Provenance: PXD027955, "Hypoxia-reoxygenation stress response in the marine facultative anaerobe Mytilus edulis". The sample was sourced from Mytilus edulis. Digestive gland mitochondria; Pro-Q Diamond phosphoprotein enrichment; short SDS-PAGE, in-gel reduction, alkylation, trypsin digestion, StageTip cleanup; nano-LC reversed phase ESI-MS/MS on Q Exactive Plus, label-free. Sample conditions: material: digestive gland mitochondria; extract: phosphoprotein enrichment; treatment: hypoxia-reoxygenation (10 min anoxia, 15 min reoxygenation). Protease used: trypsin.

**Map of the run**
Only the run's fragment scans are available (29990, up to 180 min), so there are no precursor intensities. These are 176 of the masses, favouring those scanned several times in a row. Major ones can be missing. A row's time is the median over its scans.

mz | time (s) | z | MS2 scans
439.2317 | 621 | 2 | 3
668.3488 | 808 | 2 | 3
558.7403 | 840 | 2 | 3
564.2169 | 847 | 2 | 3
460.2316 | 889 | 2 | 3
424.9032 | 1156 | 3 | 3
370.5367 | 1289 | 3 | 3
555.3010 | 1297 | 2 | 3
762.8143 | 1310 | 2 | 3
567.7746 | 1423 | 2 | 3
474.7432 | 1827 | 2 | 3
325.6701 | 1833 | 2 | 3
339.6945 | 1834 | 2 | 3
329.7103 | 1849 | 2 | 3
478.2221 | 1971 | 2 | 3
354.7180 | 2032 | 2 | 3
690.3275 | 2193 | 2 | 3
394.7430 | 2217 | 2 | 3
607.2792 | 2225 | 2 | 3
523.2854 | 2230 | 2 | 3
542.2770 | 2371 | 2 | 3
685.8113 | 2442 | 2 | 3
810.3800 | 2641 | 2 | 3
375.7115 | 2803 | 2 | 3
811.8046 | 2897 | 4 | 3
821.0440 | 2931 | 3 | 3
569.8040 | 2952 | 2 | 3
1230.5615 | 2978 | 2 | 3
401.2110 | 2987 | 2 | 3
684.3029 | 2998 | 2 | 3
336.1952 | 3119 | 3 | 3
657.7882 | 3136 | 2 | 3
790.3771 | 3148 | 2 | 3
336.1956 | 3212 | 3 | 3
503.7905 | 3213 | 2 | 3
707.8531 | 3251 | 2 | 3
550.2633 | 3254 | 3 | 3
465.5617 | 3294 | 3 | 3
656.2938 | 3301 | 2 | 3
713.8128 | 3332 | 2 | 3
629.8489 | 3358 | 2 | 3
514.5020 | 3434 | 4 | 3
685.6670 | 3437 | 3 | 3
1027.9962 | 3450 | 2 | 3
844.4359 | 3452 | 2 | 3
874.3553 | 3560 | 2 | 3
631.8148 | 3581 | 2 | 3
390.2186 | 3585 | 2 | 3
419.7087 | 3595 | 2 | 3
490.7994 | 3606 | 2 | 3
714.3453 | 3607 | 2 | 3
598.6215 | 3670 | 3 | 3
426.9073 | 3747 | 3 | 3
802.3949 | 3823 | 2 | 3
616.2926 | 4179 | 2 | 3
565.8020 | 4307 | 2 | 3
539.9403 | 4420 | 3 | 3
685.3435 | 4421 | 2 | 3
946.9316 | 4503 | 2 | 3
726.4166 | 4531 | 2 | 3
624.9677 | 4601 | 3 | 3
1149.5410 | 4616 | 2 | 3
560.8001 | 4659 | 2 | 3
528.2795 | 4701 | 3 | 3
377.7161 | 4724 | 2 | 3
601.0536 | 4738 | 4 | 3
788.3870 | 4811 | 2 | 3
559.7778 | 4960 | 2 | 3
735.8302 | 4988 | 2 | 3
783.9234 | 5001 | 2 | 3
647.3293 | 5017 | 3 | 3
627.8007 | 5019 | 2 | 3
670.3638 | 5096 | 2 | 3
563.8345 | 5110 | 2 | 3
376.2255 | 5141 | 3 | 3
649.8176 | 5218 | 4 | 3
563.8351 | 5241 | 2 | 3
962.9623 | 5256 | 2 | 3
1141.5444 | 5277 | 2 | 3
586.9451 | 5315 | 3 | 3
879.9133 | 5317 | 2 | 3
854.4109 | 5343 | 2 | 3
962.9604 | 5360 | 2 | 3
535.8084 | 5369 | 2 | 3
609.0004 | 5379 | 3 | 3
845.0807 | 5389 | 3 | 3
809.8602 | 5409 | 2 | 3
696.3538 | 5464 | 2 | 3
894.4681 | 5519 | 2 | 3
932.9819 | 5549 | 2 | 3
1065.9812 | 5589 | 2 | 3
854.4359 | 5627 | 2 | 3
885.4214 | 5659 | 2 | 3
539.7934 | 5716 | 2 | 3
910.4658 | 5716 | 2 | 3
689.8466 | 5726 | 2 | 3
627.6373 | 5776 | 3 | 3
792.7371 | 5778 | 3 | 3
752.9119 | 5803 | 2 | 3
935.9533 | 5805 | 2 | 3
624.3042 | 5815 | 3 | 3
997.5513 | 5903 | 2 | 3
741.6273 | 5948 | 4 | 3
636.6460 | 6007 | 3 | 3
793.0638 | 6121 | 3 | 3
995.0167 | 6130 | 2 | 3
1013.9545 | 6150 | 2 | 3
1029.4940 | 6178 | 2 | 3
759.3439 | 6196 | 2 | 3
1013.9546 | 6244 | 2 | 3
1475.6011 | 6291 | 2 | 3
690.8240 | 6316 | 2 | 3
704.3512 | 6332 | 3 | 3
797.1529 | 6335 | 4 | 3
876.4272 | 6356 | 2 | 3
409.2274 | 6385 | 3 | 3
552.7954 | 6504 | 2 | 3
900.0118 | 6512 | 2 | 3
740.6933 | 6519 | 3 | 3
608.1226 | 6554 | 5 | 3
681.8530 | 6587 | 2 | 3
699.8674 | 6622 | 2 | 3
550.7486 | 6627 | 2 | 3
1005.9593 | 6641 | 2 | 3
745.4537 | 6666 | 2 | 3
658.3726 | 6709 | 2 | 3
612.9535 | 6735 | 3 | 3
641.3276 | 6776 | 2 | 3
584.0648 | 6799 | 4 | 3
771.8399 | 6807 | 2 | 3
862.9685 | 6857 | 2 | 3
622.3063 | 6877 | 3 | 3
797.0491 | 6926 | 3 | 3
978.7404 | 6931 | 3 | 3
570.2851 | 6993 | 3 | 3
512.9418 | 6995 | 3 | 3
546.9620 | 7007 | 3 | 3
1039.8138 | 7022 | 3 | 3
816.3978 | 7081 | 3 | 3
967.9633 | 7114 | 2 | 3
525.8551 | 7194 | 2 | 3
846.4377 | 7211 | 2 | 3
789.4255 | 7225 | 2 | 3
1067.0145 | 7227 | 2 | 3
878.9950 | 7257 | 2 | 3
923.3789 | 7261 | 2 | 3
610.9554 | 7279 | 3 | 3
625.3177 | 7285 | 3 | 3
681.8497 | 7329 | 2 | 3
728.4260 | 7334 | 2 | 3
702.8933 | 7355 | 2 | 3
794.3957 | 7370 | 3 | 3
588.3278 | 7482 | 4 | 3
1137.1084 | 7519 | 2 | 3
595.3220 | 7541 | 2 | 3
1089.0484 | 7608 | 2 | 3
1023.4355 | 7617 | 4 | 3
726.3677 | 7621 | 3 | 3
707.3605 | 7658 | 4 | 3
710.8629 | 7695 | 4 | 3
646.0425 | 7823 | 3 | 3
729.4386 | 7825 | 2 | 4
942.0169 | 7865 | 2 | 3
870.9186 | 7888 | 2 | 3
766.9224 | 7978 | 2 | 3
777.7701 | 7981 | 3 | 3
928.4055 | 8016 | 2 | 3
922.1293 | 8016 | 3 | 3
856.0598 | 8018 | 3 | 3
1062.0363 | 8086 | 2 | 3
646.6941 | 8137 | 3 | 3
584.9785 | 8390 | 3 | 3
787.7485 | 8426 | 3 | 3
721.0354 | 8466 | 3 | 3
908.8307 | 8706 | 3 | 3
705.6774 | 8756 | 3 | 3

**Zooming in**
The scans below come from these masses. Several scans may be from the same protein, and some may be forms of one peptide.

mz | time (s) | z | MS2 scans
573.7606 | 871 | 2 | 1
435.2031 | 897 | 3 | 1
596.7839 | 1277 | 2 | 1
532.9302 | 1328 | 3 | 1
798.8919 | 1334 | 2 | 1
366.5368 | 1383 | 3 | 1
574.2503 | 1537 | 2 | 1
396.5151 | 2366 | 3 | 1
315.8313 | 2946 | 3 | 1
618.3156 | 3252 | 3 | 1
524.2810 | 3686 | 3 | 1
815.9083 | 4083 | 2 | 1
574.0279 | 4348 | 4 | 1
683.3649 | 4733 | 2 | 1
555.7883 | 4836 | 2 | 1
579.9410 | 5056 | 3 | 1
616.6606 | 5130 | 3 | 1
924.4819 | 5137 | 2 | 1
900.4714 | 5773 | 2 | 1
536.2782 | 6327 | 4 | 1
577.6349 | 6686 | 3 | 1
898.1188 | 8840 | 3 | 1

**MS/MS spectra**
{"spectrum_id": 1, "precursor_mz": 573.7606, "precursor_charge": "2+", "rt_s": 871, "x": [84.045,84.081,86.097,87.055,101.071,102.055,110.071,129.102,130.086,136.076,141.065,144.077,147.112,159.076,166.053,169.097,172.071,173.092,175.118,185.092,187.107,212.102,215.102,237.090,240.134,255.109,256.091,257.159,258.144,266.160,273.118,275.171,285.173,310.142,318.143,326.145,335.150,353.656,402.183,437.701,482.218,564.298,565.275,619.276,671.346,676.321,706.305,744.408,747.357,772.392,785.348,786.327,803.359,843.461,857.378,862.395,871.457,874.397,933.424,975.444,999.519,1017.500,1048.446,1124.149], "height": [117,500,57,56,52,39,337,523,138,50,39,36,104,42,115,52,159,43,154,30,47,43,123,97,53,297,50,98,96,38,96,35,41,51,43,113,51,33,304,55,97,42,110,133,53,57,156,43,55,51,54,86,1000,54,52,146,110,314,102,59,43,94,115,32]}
Annotation: 87.055 -> a1, 110.071 -> immonium H, 141.065 -> int GT-H2O, 144.077 -> a2, 159.076 -> int GT, 169.097 -> int AP, 172.071 -> b2, 173.092 -> int TA, 175.118 -> y1, 185.092 -> int PS, 255.109 -> b3-H2O, 256.091 -> b3-NH3, 273.118 -> b3, 326.145 -> b4-H2O, 335.150 -> y2, 353.656 -> y5^2, 402.183 -> y6^2, 437.701 -> y7^2, 482.218 -> y3, 619.276 -> y4, 706.305 -> y5, 785.348 -> y6-H2O, 786.327 -> y6-NH3, 803.359 -> y6, 857.378 -> y7-NH3, 874.397 -> y7, 975.444 -> y8
Peptide: NGTAPSHFC[+57.0215]R
Probability: 0.99
Likely also present: VDADANDQTAK (2+), giving 147.112 -> y1, 215.102 -> b2, 676.321 -> y6, 747.357 -> y7, 933.424 -> y9, 1048.446 -> y10

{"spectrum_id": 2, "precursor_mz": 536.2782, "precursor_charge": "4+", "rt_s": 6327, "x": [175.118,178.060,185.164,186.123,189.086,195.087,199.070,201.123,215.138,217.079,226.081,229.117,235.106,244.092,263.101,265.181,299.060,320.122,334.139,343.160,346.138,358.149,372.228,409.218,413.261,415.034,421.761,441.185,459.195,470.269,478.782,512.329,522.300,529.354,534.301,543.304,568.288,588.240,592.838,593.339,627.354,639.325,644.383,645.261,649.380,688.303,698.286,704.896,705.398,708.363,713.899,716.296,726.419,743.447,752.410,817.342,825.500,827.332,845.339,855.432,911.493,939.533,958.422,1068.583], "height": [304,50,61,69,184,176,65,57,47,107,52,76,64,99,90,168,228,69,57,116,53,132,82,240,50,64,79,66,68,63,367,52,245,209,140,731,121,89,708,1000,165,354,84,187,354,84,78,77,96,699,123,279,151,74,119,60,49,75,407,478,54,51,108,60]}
Annotation: 175.118 -> y1, 195.087 -> b2, 201.123 -> int VE-CO, 226.081 -> int EN-H2O, 229.117 -> int VE, 244.092 -> int EN, 265.181 -> y4^2, 343.160 -> int VEN, 358.149 -> b3, 372.228 -> y6^2, 413.261 -> y3-NH3, 421.761 -> y7^2, 441.185 -> b4-H2O, 459.195 -> b4, 470.269 -> y8-NH3^2, 478.782 -> y8^2, 512.329 -> y4-NH3, 529.354 -> y4, 534.301 -> y9-H2O^2, 543.304 -> y9^2, 588.240 -> b5, 592.838 -> y10^2, 593.339 -> y10^2 13C, 627.354 -> y5-NH3, 644.383 -> y5, 645.261 -> b6, 649.380 -> y11^2, 688.303 -> a7, 698.286 -> b7-H2O, 704.896 -> y12-H2O^2, 705.398 -> y12-H2O^2 13C, 713.899 -> y12^2, 716.296 -> b7, 726.419 -> y6-NH3, 743.447 -> y6, 817.342 -> a8, 827.332 -> b8-H2O, 845.339 -> b8, 939.533 -> y8-NH3, 958.422 -> b9, 1068.583 -> y9-NH3
Peptide: GHYTEGAELVENVVDVVRR
Probability: 0.99

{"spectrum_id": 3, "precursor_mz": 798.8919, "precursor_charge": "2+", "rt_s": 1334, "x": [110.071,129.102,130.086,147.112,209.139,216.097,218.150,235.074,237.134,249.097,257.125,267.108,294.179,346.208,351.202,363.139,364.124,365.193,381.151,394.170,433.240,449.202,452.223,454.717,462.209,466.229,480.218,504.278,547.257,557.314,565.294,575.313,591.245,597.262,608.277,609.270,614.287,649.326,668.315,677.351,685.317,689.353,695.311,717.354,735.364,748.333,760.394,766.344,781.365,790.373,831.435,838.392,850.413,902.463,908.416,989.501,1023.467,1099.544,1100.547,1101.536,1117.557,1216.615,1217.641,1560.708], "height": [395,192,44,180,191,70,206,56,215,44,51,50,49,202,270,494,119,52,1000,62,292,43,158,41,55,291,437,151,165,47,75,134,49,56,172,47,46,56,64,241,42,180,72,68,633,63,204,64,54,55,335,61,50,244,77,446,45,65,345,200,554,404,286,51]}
Annotation: 110.071 -> immonium H, 129.102 -> y1-H2O, 130.086 -> y1-NH3, 147.112 -> y1, 209.139 -> int HV-CO, 216.097 -> a2, 218.150 -> y2, 237.134 -> int HV, 249.097 -> int EH-H2O, 257.125 -> int AAN, 267.108 -> int EH, 346.208 -> y4, 363.139 -> b3-H2O, 364.124 -> b3-NH3, 365.193 -> int HVQ, 381.151 -> b3, 433.240 -> y5, 452.223 -> a4, 454.717 -> b9^2, 462.209 -> b4-H2O, 480.218 -> b4, 504.278 -> y6, 547.257 -> b11^2, 575.313 -> y7, 591.245 -> b5-NH3, 608.277 -> b5, 677.351 -> y15^2, 689.353 -> y8, 695.311 -> b6, 748.333 -> b7-H2O, 760.394 -> y9, 766.344 -> b7, 790.373 -> parent-NH3^2, 831.435 -> y10, 902.463 -> y11, 908.416 -> b9, 989.501 -> y12, 1099.544 -> y13-H2O, 1100.547 -> y13-NH3, 1117.557 -> y13, 1216.615 -> y14
Peptide: NEHVQSAAANAASGAAK
Probability: 0.99

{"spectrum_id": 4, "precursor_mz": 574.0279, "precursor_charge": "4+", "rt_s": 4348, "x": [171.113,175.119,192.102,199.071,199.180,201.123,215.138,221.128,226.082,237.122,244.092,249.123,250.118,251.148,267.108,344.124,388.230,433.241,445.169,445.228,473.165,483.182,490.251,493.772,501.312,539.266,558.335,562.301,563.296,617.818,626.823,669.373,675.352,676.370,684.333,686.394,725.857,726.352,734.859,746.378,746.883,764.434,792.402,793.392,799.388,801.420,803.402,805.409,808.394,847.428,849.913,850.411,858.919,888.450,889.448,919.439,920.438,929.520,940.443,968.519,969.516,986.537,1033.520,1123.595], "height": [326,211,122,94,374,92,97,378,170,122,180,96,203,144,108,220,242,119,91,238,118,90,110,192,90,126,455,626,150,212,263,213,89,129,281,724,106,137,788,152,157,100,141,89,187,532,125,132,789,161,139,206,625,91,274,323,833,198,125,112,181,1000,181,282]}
Annotation: no ion series assigned
Peptide: unidentified

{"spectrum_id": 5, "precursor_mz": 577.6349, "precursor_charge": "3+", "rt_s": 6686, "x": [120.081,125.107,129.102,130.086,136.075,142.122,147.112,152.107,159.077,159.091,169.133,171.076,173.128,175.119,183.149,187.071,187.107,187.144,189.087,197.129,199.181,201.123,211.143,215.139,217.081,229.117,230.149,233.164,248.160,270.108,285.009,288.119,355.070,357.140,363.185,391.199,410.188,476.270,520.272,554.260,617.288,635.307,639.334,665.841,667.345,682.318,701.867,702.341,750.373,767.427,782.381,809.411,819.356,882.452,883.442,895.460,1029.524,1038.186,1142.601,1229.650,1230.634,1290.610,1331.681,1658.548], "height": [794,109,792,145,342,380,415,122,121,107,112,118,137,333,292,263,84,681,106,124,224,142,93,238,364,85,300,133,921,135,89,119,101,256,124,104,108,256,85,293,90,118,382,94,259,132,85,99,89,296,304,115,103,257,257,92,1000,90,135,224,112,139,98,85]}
Annotation: 120.081 -> immonium F, 129.102 -> y1-H2O, 130.086 -> y1-NH3, 136.075 -> immonium Y, 147.112 -> y1, 159.077 -> int DA-CO, 171.076 -> int TS-H2O, 173.128 -> int SI-CO, 187.071 -> int DA, 187.144 -> a2, 189.087 -> int TS, 197.129 -> b2-H2O, 201.123 -> int SI, 215.139 -> b2, 217.081 -> int TD, 229.117 -> int LD, 230.149 -> y2-H2O, 248.160 -> y2, 270.108 -> int TDA-H2O, 288.119 -> int TDA, 363.185 -> y3, 391.199 -> int FDK, 476.270 -> y4, 520.272 -> int DKYL, 554.260 -> int FDKY, 639.334 -> y5, 665.841 -> y11^2, 750.373 -> y13-NH3^2, 767.427 -> y6, 809.411 -> y14^2, 882.452 -> y7, 1029.524 -> y8, 1142.601 -> y9, 1229.650 -> y10
Peptide: LTDATSIFDKYLDTK
Probability: 0.99

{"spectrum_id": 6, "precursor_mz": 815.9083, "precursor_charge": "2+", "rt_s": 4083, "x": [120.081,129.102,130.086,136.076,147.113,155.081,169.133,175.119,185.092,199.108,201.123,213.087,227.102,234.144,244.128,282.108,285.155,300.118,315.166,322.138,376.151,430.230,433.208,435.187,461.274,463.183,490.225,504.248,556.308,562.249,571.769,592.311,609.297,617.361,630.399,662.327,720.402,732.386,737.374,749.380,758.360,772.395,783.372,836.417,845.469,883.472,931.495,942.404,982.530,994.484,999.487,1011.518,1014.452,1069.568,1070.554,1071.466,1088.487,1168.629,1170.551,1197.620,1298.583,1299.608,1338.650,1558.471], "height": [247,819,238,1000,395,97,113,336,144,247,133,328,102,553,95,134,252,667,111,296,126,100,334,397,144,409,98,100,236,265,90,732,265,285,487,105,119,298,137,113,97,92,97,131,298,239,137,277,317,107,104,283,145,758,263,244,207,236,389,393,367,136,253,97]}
Annotation: 129.102 -> y1-H2O, 130.086 -> y1-NH3, 136.076 -> immonium Y, 147.113 -> y1, 185.092 -> b2, 213.087 -> int PD, 234.144 -> y2, 282.108 -> b3-H2O, 285.155 -> int GVQ, 300.118 -> b3, 315.166 -> int QVS, 376.151 -> int PDY, 435.187 -> a4, 461.274 -> y4, 463.183 -> b4, 562.249 -> b5, 617.361 -> y6, 732.386 -> y7, 772.395 -> y14^2, 845.469 -> y8, 982.530 -> y9, 1014.452 -> b9, 1069.568 -> y10, 1071.466 -> b10, 1168.629 -> y11, 1170.551 -> b11
Peptide: SPDYVSHLN[+0.9840]GVQVSK
Probability: 0.99

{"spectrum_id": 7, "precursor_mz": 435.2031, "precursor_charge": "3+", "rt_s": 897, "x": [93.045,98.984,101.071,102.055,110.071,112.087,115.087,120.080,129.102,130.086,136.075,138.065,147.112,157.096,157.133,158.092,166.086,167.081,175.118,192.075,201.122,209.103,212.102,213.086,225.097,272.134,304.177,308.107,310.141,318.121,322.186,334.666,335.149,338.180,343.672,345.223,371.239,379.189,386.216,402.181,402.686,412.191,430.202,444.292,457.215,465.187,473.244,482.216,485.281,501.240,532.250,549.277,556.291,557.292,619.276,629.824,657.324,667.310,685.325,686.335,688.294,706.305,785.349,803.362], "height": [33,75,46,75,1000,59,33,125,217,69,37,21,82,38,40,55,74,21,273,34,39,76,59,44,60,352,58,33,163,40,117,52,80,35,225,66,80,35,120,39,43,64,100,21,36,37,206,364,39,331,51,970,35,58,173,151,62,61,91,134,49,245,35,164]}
Relative to scan 1, the neutral mass is about 157.08 Da heavier. Recurring here: that scan's y1, y2, y3, y4, y5, y6 and y6^2. Shifted by that mass: scan 1's b3 to 430.202 (b4 here).
Annotation: 110.071 -> immonium H, 112.087 -> immonium R-NH3, 120.080 -> immonium F, 158.092 -> y1-NH3, 175.118 -> y1, 225.097 -> int SH, 272.134 -> b2, 308.107 -> int FC[+57.0215], 310.141 -> y4^2, 318.121 -> y2-NH3, 335.149 -> y2, 402.181 -> y6^2, 402.686 -> b8-H2O^2, 412.191 -> b4-H2O, 430.202 -> b4, 465.187 -> y3-NH3, 473.244 -> a5, 482.216 -> y3, 501.240 -> b5, 619.276 -> y4, 667.310 -> b7-H2O, 685.325 -> b7, 688.294 -> y5-H2O, 706.305 -> y5, 785.349 -> y6-H2O, 803.362 -> y6
Peptide: RN[+0.9840]GTAPSHFC[+57.0215]R
Probability: 0.99

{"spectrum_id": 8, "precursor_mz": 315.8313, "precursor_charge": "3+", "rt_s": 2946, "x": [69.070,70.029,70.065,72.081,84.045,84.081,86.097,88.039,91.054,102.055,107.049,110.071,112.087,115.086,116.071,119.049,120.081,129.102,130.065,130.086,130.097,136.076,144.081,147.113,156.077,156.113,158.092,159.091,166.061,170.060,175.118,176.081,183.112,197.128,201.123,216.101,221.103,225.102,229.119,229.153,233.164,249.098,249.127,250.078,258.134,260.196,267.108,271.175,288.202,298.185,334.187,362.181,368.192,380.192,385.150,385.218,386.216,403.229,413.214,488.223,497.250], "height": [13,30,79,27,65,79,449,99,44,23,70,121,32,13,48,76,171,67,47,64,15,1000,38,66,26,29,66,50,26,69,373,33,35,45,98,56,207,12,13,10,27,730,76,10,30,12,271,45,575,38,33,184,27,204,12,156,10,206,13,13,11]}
Annotation: 84.045 -> immonium E-H2O, 86.097 -> immonium L/I, 88.039 -> immonium D, 102.055 -> a1, 110.071 -> immonium H, 112.087 -> immonium R-NH3, 136.076 -> immonium Y, 158.092 -> y1-NH3, 175.118 -> y1, 201.123 -> int DL-CO, 229.119 -> int DL, 249.098 -> b2-H2O, 267.108 -> b2, 271.175 -> y2-NH3, 288.202 -> y2, 362.181 -> b3-H2O, 380.192 -> b3, 385.218 -> y3-H2O, 403.229 -> y3
Peptide: EHLYDLR
Probability: 0.95

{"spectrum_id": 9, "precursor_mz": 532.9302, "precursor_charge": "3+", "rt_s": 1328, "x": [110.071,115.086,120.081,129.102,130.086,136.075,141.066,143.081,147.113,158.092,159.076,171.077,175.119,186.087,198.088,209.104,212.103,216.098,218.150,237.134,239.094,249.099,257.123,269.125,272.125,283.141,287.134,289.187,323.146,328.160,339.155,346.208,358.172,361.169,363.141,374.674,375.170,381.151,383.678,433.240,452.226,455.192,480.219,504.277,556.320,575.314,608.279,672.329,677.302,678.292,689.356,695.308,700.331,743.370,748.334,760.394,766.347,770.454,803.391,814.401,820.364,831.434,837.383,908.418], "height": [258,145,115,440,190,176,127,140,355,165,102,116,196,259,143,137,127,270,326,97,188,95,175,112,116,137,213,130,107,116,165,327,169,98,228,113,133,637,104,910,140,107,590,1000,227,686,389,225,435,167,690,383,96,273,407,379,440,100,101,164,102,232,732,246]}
Same neutral mass as scan 3, in a different charge state and at about the same time. The peaks in common include scan 3's y2, y4, y5, y6, y7, y8, y9 and y10.
Annotation: 110.071 -> immonium H, 115.086 -> int AA-CO, 129.102 -> y1-H2O, 130.086 -> y1-NH3, 141.066 -> int SA-H2O, 143.081 -> int AA, 147.113 -> y1, 158.092 -> int AN-CO, 159.076 -> int SA, 186.087 -> int AN, 216.098 -> a2, 218.150 -> y2, 237.134 -> int HV, 257.123 -> int AAN, 269.125 -> int QSA-H2O, 287.134 -> int QSA, 289.187 -> y3, 328.160 -> int AAAN, 339.155 -> b6-H2O^2, 346.208 -> y4, 358.172 -> int QSAA, 363.141 -> b3-H2O, 374.674 -> b7-H2O^2, 381.151 -> b3, 383.678 -> b7^2, 433.240 -> y5, 452.226 -> a4, 480.219 -> b4, 504.277 -> y6, 575.314 -> y7, 608.279 -> b5, 672.329 -> y8-NH3, 677.302 -> b6-H2O, 689.356 -> y8, 695.308 -> b6, 743.370 -> y9-NH3, 748.334 -> b7-H2O, 760.394 -> y9, 766.347 -> b7, 814.401 -> y10-NH3, 820.364 -> b8-NH3, 831.434 -> y10, 837.383 -> b8, 908.418 -> b9
Peptide: NEHVQSAAANAASGAAK
Probability: 0.99

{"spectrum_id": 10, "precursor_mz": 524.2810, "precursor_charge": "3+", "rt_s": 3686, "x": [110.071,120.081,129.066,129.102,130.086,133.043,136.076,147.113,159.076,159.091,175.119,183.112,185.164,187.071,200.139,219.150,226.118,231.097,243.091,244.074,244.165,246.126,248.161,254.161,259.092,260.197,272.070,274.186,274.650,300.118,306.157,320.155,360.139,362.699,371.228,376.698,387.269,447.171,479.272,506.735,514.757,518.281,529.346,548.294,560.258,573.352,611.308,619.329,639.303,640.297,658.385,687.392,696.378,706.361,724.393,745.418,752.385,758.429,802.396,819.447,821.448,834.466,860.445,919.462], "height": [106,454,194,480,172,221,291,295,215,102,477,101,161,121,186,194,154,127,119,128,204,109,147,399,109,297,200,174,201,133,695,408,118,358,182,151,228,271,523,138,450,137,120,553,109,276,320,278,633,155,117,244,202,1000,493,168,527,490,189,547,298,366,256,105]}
Annotation: 129.102 -> y1-H2O, 130.086 -> y1-NH3, 133.043 -> immonium C(cam), 147.113 -> y1, 254.161 -> b2, 260.197 -> y2, 320.155 -> b5^2, 360.139 -> int TEE, 371.228 -> y3-H2O, 376.698 -> b6^2, 447.171 -> int STEE, 479.272 -> b4, 518.281 -> y4, 611.308 -> a5, 619.329 -> y5, 639.303 -> b5, 706.361 -> y6, 724.393 -> a6, 752.385 -> b6, 819.447 -> y7
Peptide: PRPQC[+57.0215]LLSTEELK
Probability: 0.99

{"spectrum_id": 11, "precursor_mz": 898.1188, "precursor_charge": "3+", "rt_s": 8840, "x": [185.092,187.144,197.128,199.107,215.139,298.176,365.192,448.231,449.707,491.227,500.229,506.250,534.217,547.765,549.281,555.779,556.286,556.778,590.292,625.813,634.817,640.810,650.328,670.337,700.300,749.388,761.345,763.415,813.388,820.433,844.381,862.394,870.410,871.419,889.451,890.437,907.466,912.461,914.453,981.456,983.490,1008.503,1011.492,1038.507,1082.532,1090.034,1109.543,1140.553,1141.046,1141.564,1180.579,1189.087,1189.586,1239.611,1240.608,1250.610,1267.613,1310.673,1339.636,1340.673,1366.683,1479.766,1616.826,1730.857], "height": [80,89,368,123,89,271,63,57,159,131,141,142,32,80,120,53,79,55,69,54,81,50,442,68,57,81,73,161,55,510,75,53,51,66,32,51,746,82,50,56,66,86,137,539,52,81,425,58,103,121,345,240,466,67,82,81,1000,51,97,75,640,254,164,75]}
Annotation: 187.144 -> a2, 197.128 -> b2-H2O, 199.107 -> int TP, 215.139 -> b2, 298.176 -> b3-H2O, 365.192 -> int LNH, 448.231 -> y3, 534.217 -> int PTYGD, 549.281 -> y4, 650.328 -> y5, 763.415 -> y6, 820.433 -> y7, 889.451 -> y8-H2O, 890.437 -> y8-NH3, 907.466 -> y8, 1008.503 -> y19^2, 1038.507 -> y9, 1090.034 -> y20^2, 1109.543 -> y10, 1140.553 -> y21^2, 1141.046 -> y21^2 13C, 1180.579 -> y11, 1189.087 -> y22^2, 1189.586 -> y22^2 13C, 1239.611 -> y23^2, 1267.613 -> y12, 1366.683 -> y13, 1479.766 -> y14, 1616.826 -> y15, 1730.857 -> y16
Peptide: LTTPTYGDLNHIVSAAMSGITTC[+57.0215]LR
Probability: 0.50
Runners-up: LTTPTYGDLNHLVSAAMSGITTC[+57.0215]LR [0.50]

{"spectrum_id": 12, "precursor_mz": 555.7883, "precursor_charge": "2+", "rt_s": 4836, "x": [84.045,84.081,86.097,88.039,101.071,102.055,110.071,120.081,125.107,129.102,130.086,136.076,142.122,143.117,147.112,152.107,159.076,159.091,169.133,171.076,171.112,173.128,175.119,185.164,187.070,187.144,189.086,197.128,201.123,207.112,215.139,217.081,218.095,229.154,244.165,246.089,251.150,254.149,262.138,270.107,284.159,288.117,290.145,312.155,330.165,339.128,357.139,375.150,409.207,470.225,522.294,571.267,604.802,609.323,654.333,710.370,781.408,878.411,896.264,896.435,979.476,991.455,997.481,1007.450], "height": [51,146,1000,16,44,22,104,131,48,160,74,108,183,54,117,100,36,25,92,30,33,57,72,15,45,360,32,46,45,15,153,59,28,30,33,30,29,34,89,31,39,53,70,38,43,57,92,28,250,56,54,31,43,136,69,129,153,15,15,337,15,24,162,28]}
Against scan 5, the neutral mass is about 620.32 Da lighter. Recurring here: scan 5's b2 and y1. Shifted by that mass: that scan's y7 to 262.138 (y2 here), y8 to 409.207 (y3 here), y10 to 609.323 (y5 here).
Annotation: 84.081 -> immonium K-NH3, 86.097 -> immonium L/I, 88.039 -> immonium D, 120.081 -> immonium F, 129.102 -> y1-H2O, 130.086 -> y1-NH3, 147.112 -> y1, 159.076 -> int DA-CO, 171.076 -> int TS-H2O, 173.128 -> int SI-CO, 187.070 -> int DA, 187.144 -> a2, 189.086 -> int TS, 197.128 -> b2-H2O, 201.123 -> int SI, 215.139 -> b2, 217.081 -> int TD, 262.138 -> y2, 270.107 -> int TDA-H2O, 288.117 -> int TDA, 312.155 -> b3-H2O, 330.165 -> b3, 375.150 -> int DATS, 409.207 -> y3, 522.294 -> y4, 571.267 -> b6-H2O, 609.323 -> y5, 710.370 -> y6, 781.408 -> y7, 896.435 -> y8, 979.476 -> y9-H2O, 997.481 -> y9
Peptide: LTDATSIFDK
Probability: 0.99

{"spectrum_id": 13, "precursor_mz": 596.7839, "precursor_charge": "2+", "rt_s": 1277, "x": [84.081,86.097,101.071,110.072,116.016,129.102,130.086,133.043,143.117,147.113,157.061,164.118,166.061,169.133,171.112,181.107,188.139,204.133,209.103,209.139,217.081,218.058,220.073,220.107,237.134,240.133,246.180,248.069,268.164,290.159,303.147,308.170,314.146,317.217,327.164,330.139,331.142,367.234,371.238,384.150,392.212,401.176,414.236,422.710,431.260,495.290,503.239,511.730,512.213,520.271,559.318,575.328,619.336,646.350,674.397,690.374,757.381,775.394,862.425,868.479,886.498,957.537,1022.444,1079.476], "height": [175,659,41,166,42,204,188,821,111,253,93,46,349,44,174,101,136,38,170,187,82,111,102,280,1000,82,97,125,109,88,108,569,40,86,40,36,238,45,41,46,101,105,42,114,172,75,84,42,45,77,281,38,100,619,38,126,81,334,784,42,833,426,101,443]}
Annotation: 84.081 -> immonium K-NH3, 86.097 -> immonium L/I, 129.102 -> y1-H2O, 130.086 -> y1-NH3, 133.043 -> immonium C(cam), 143.117 -> a2, 147.113 -> y1, 171.112 -> b2, 246.180 -> y2, 303.147 -> a3, 314.146 -> int GANA, 317.217 -> y3, 330.139 -> int SGAN, 331.142 -> b3, 414.236 -> y4-NH3, 422.710 -> y9-H2O^2, 431.260 -> y4, 511.730 -> y10^2, 559.318 -> y6, 646.350 -> y7, 757.381 -> y8-H2O, 775.394 -> y8, 862.425 -> y9, 1079.476 -> y11
Peptide: LGC[+57.0215]SESGANAVK
Probability: 0.99

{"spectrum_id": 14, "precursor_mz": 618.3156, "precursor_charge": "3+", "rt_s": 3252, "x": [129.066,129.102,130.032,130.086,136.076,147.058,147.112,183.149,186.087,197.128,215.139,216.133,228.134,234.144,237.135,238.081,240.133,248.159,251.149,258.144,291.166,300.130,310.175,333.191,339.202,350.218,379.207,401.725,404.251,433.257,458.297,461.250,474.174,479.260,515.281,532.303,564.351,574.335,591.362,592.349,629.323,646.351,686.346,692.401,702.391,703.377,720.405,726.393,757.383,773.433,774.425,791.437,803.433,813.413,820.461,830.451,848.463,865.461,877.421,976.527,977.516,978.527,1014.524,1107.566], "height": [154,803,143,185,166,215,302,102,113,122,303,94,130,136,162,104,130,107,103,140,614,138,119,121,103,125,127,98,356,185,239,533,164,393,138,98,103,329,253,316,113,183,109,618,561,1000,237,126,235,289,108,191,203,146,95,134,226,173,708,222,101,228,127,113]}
Annotation: 129.066 -> int AG, 129.102 -> y1-H2O, 130.086 -> y1-NH3, 147.112 -> y1, 186.087 -> int GQ, 215.139 -> a2, 216.133 -> y2-H2O, 234.144 -> y2, 237.135 -> int VH, 240.133 -> b4^2, 251.149 -> int HI, 258.144 -> y5-NH3^2, 291.166 -> y3, 300.130 -> int GNQ, 350.218 -> int IVH, 379.207 -> int HIQ, 404.251 -> y4, 461.250 -> b4-H2O, 474.174 -> int QC[+71.0371]GN, 479.260 -> b4, 515.281 -> y5-NH3, 532.303 -> y5, 564.351 -> a5, 574.335 -> b5-H2O, 592.349 -> b5, 629.323 -> y6-NH3, 646.351 -> y6, 686.346 -> y7-NH3, 702.391 -> b6-H2O, 703.377 -> y7, 720.405 -> b6, 773.433 -> b7-H2O, 774.425 -> b7-NH3, 791.437 -> b7, 820.461 -> a8, 830.451 -> b8-H2O, 848.463 -> b8, 877.421 -> y8, 976.527 -> b9
Peptide: EIVHIQAGQC[+71.0371]GNQIGSK
Probability: 0.75

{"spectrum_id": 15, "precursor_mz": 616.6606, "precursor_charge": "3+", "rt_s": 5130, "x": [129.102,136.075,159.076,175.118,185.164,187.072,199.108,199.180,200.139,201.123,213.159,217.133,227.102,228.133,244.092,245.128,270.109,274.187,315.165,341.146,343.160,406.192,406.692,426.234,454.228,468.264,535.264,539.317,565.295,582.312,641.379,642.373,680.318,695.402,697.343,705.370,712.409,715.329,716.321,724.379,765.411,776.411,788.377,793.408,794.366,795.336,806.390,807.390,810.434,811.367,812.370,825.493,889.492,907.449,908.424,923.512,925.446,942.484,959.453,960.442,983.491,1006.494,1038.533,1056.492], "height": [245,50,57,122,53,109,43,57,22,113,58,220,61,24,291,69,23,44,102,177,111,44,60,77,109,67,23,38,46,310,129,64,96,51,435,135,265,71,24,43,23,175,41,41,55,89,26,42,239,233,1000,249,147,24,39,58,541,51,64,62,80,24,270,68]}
Annotation: 175.118 -> y1, 199.108 -> int PE-CO, 200.139 -> int NI-CO, 201.123 -> a2, 227.102 -> int PE, 228.133 -> int NI, 244.092 -> int EN, 274.187 -> y2, 341.146 -> int PEN, 406.692 -> y7^2, 454.228 -> y8-H2O^2, 468.264 -> y4, 565.295 -> b5-H2O, 582.312 -> y5, 680.318 -> b6-NH3, 697.343 -> b6, 793.408 -> b7-NH3, 794.366 -> y7-H2O, 795.336 -> y7-NH3, 810.434 -> b7, 812.370 -> y7, 907.449 -> y8-H2O, 908.424 -> y8-NH3, 923.512 -> b8, 925.446 -> y8, 1038.533 -> y9
Peptide: DLKPENILLDDNGHVR
Probability: 0.99

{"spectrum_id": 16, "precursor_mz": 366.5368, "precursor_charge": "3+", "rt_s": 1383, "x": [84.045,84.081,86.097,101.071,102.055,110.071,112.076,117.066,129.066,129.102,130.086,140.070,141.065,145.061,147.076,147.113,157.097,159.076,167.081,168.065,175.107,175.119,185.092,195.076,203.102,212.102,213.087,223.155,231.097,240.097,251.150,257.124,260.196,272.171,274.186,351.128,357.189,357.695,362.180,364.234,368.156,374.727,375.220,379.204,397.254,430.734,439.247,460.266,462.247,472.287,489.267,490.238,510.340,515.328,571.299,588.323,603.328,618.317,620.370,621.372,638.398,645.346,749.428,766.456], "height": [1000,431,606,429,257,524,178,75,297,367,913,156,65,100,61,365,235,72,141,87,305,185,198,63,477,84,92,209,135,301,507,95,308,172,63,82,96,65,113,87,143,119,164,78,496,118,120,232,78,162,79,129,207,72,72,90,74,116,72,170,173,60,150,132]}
Annotation: 84.045 -> immonium E-H2O, 84.081 -> immonium K-NH3, 86.097 -> immonium L/I, 101.071 -> immonium Q, 102.055 -> immonium E, 110.071 -> immonium H, 129.102 -> y1-H2O, 130.086 -> y1-NH3, 147.113 -> y1, 175.107 -> a2, 185.092 -> b2-H2O, 203.102 -> b2, 260.196 -> y2, 364.234 -> int IHL, 375.220 -> y6-NH3^2, 397.254 -> y3, 439.247 -> y7-H2O^2, 510.340 -> y4, 621.372 -> y5-NH3, 638.398 -> y5, 749.428 -> y6-NH3, 766.456 -> y6
Peptide: TTEQQIHLK
Probability: 0.99

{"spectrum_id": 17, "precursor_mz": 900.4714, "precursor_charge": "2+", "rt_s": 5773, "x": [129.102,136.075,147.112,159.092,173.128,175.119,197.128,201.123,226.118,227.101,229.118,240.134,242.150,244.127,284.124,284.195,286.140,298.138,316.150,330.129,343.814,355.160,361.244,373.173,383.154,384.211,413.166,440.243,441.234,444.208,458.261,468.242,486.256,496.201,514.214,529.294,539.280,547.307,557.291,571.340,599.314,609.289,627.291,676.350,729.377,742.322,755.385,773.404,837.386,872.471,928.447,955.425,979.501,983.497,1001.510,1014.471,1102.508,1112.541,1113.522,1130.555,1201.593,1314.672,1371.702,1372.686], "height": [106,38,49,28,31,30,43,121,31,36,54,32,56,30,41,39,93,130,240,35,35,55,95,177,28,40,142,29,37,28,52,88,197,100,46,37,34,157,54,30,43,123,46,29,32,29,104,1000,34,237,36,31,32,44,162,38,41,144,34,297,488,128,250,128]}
Annotation: no ion series assigned
Peptide: none found

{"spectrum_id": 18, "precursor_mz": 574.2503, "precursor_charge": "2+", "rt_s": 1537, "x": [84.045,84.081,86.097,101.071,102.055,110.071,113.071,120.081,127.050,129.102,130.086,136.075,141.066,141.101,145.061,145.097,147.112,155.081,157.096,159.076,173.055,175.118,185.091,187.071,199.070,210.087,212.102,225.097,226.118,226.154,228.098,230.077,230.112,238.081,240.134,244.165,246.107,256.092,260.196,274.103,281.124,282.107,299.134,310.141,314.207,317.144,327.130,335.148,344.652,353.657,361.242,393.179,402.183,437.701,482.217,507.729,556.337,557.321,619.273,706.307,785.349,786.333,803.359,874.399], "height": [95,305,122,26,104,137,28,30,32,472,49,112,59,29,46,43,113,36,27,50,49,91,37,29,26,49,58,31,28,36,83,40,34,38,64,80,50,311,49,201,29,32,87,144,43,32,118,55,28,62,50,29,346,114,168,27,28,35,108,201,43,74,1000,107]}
Relative to scan 1, this peptide measures about 0.98 Da heavier. The peaks in common include scan 1's y3, y4, y5, y5^2, y6, y6^2, y7 and y7^2. Moved by the same mass: that scan's b2 to 173.055, b3 to 274.103.
Annotation: 110.071 -> immonium H, 120.081 -> immonium F, 141.066 -> int GT-H2O, 145.061 -> a2, 157.096 -> int PS-CO, 159.076 -> int GT, 173.055 -> b2, 175.118 -> y1, 185.091 -> int PS, 212.102 -> int GTA-H2O, 225.097 -> int SH, 230.112 -> int GTA, 246.107 -> a3, 256.092 -> b3-H2O, 274.103 -> b3, 327.130 -> b4-H2O, 335.148 -> y2, 344.652 -> y5-H2O^2, 353.657 -> y5^2, 393.179 -> y6-H2O^2, 402.183 -> y6^2, 437.701 -> y7^2, 482.217 -> y3, 507.729 -> y9-H2O^2, 619.273 -> y4, 706.307 -> y5, 785.349 -> y6-H2O, 786.333 -> y6-NH3, 803.359 -> y6, 874.399 -> y7
Peptide: N[+0.9840]GTAPSHFC[+57.0215]R
Probability: 0.98

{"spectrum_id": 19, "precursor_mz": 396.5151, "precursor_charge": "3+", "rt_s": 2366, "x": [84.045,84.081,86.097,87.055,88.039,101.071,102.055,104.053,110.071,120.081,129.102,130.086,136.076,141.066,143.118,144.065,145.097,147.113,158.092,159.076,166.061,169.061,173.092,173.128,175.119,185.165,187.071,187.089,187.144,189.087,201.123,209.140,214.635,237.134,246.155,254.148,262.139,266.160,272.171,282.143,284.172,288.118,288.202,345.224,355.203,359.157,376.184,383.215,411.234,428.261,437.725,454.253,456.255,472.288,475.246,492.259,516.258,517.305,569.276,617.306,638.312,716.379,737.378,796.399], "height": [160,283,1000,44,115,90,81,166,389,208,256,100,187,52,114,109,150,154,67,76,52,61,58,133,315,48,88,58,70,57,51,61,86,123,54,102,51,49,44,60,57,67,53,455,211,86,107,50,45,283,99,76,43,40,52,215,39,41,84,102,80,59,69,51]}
Annotation: 84.045 -> immonium E-H2O, 86.097 -> immonium L/I, 87.055 -> immonium N, 88.039 -> immonium D, 102.055 -> immonium E, 104.053 -> immonium M, 110.071 -> immonium H, 158.092 -> y1-NH3, 175.119 -> y1, 246.155 -> y2, 383.215 -> y3, 454.253 -> y4, 569.276 -> y5, 796.399 -> y7
Peptide: MMENLDAHAR
Probability: 0.99

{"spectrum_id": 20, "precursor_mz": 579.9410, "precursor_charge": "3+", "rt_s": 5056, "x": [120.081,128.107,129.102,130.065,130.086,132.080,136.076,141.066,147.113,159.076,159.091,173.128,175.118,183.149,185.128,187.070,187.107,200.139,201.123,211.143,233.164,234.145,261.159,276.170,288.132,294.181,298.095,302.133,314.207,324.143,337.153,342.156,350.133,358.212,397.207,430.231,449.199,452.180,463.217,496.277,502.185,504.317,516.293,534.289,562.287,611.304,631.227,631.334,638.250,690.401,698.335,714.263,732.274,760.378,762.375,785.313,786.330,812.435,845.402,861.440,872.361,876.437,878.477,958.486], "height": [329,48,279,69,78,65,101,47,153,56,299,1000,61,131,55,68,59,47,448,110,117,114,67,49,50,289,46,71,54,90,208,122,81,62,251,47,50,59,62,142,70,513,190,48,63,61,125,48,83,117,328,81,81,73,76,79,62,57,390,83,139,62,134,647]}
Annotation: 120.081 -> immonium F, 129.102 -> y1-H2O, 130.086 -> y1-NH3, 147.113 -> y1, 159.091 -> immonium W, 276.170 -> y2-H2O, 294.181 -> y2, 324.143 -> b3-H2O, 342.156 -> b3, 358.212 -> int PIF, 502.185 -> b4, 504.317 -> y4, 631.227 -> b5, 690.401 -> y5, 714.263 -> b6-H2O, 732.274 -> b6, 878.477 -> y7
Peptide: GFHC[+57.0215]ETQSTWPIFK
Probability: 0.99

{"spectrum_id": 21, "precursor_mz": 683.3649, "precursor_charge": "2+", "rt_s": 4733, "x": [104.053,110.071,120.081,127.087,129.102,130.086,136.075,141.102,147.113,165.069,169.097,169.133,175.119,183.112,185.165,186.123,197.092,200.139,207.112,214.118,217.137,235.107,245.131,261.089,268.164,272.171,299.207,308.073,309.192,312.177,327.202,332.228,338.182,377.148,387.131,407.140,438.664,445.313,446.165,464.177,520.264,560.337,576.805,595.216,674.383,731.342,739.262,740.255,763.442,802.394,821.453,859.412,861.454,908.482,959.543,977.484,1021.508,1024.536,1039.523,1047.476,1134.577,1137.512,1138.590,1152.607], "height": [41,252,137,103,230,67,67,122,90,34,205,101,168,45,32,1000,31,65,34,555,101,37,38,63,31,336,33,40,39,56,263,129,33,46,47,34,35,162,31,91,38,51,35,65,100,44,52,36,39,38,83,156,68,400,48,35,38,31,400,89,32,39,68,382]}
Annotation: 104.053 -> immonium M, 120.081 -> immonium F, 129.102 -> y1-H2O, 130.086 -> y1-NH3, 147.113 -> y1, 186.123 -> a2, 197.092 -> b2-NH3, 207.112 -> int SF-CO, 214.118 -> b2, 217.137 -> int LM-CO, 235.107 -> int SF, 245.131 -> int LM, 299.207 -> a3, 309.192 -> b3-H2O, 327.202 -> b3, 332.228 -> y3, 377.148 -> int FND, 445.313 -> y4, 464.177 -> int SFND, 520.264 -> y9^2, 560.337 -> y5, 576.805 -> y10^2, 674.383 -> y6, 821.453 -> y7, 908.482 -> y8, 1021.508 -> y9-H2O, 1039.523 -> y9, 1152.607 -> y10
Peptide: NVLMSFNDIGKK
Probability: 0.99

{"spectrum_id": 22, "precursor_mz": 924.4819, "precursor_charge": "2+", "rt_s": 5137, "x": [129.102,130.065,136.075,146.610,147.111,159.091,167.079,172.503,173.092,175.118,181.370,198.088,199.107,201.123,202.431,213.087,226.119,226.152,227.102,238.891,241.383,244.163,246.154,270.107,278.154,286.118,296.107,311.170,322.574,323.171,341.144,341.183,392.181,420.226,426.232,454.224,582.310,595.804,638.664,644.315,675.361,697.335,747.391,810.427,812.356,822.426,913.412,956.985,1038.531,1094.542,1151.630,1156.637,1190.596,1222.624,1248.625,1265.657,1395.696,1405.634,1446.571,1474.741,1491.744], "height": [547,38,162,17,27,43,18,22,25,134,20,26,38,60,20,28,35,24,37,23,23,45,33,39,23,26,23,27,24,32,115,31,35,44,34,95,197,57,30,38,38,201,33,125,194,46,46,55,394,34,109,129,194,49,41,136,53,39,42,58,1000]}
The same neutral mass as scan 15, in a different charge state and at about the same time. The peaks in common include that scan's b7, y1, y5, y7 and y9.
Annotation: 175.118 -> y1, 199.107 -> int PE-CO, 201.123 -> a2, 226.152 -> int KP, 227.102 -> int PE, 341.144 -> int PEN, 454.224 -> y8-H2O^2, 582.310 -> y5, 697.335 -> y6, 810.427 -> b7, 812.356 -> y7, 1038.531 -> y9, 1151.630 -> b10, 1248.625 -> b11-H2O, 1265.657 -> y11, 1474.741 -> y13-NH3, 1491.744 -> y13
Peptide: DLKPENILLDDNGHVR
Probability: 0.90

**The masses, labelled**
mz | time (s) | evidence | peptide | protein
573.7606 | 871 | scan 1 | NGTAPSHFC[+57.0215]R | Small ribosomal subunit protein eS19 (A0A8S3T4R2)
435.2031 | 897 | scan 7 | RN[+0.9840]GTAPSHFC[+57.0215]R | Small ribosomal subunit protein eS19 (A0A8S3T4R2)
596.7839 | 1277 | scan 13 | LGC[+57.0215]SESGANAVK | G protein-coupled receptor kinase (A0A8S3TJX5)
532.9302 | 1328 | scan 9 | NEHVQSAAANAASGAAK | a variant or close relative of Secretory carrier-associated membrane protein (A0A8S3SJW0)
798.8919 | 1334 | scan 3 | NEHVQSAAANAASGAAK | a variant or close relative of Secretory carrier-associated membrane protein (A0A8S3SJW0)
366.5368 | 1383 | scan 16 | TTEQQIHLK | F-ATPase gamma subunit (A0A8S3PYB2)
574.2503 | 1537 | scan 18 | N[+0.9840]GTAPSHFC[+57.0215]R | Small ribosomal subunit protein eS19 (A0A8S3T4R2)
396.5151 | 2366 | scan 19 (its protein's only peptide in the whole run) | MMENLDAHAR | alpha-1,2-Mannosidase (A0A8S3UEE0) (rests on one peptide)
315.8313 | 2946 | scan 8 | EHLYDLR | Epsin-1,ENTH domain-containing protein C794.11c,Epsin,ENTH domain-containing protein 1,Epsin-2,Epsin-3,Clathrin interactor 1 (A0A8S3SKC7)
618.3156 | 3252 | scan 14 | EIVHIQAGQC[+71.0371]GNQIGSK (uncertain) | Tubulin beta chain (A0A8S3SIJ5), if the peptide is right
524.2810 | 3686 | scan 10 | PRPQC[+57.0215]LLSTEELK | Eukaryotic translation initiation factor 3 subunit B (A0A8S3RQG0)
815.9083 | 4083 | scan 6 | SPDYVSHLN[+0.9840]GVQVSK | G protein-coupled receptor kinase (A0A8S3TJX5)
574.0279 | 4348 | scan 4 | unassigned | -
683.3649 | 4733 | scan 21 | NVLMSFNDIGKK | F-ATPase gamma subunit (A0A8S3PYB2)
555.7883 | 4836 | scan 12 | LTDATSIFDK | G protein-coupled receptor kinase (A0A8S3TJX5)
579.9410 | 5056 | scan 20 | GFHC[+57.0215]ETQSTWPIFK | Eukaryotic translation initiation factor 3 subunit B (A0A8S3RQG0)
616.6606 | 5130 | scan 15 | DLKPENILLDDNGHVR | G protein-coupled receptor kinase (A0A8S3TJX5)
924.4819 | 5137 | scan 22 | DLKPENILLDDNGHVR | G protein-coupled receptor kinase (A0A8S3TJX5)
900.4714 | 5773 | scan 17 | unassigned | -
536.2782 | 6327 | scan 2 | GHYTEGAELVENVVDVVRR | Tubulin beta chain (A0A8S3SIJ5)
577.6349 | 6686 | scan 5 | LTDATSIFDKYLDTK | G protein-coupled receptor kinase (A0A8S3TJX5)
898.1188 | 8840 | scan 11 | LTTPTYGDLNHIVSAAMSGITTC[+57.0215]LR (I or L uncertain) | Tubulin beta chain (A0A8S3SIJ5)

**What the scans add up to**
- Scans 1, 7 and 18: 2 peptides of Small ribosomal subunit protein eS19 (MEDL_41839, A0A8S3T4R2). These scans cover residues 125-135 of its 191 residues.
- Scans 2 and 11: 2 peptides of Tubulin beta chain (MEDL_33611, A0A8S3SIJ5). These scans cover residues 104-122 and 217-241 of its 446 residues. Scan 14 may belong here too.
- Scans 5, 6, 12, 13, 15 and 22: 5 peptides of G protein-coupled receptor kinase (MEDL_46527, A0A8S3TJX5). These scans cover residues 97-126, 310-325 and 432-443 of its 571 residues.
- Scans 10 and 20: 2 peptides of Eukaryotic translation initiation factor 3 subunit B (MEDL_25390, A0A8S3RQG0). These scans cover residues 297-310 and 595-607 of its 699 residues.
- Scans 16 and 21: 2 peptides of F-ATPase gamma subunit (MEDL_4040, A0A8S3PYB2). These scans cover residues 124-135 and 174-182 of its 273 residues.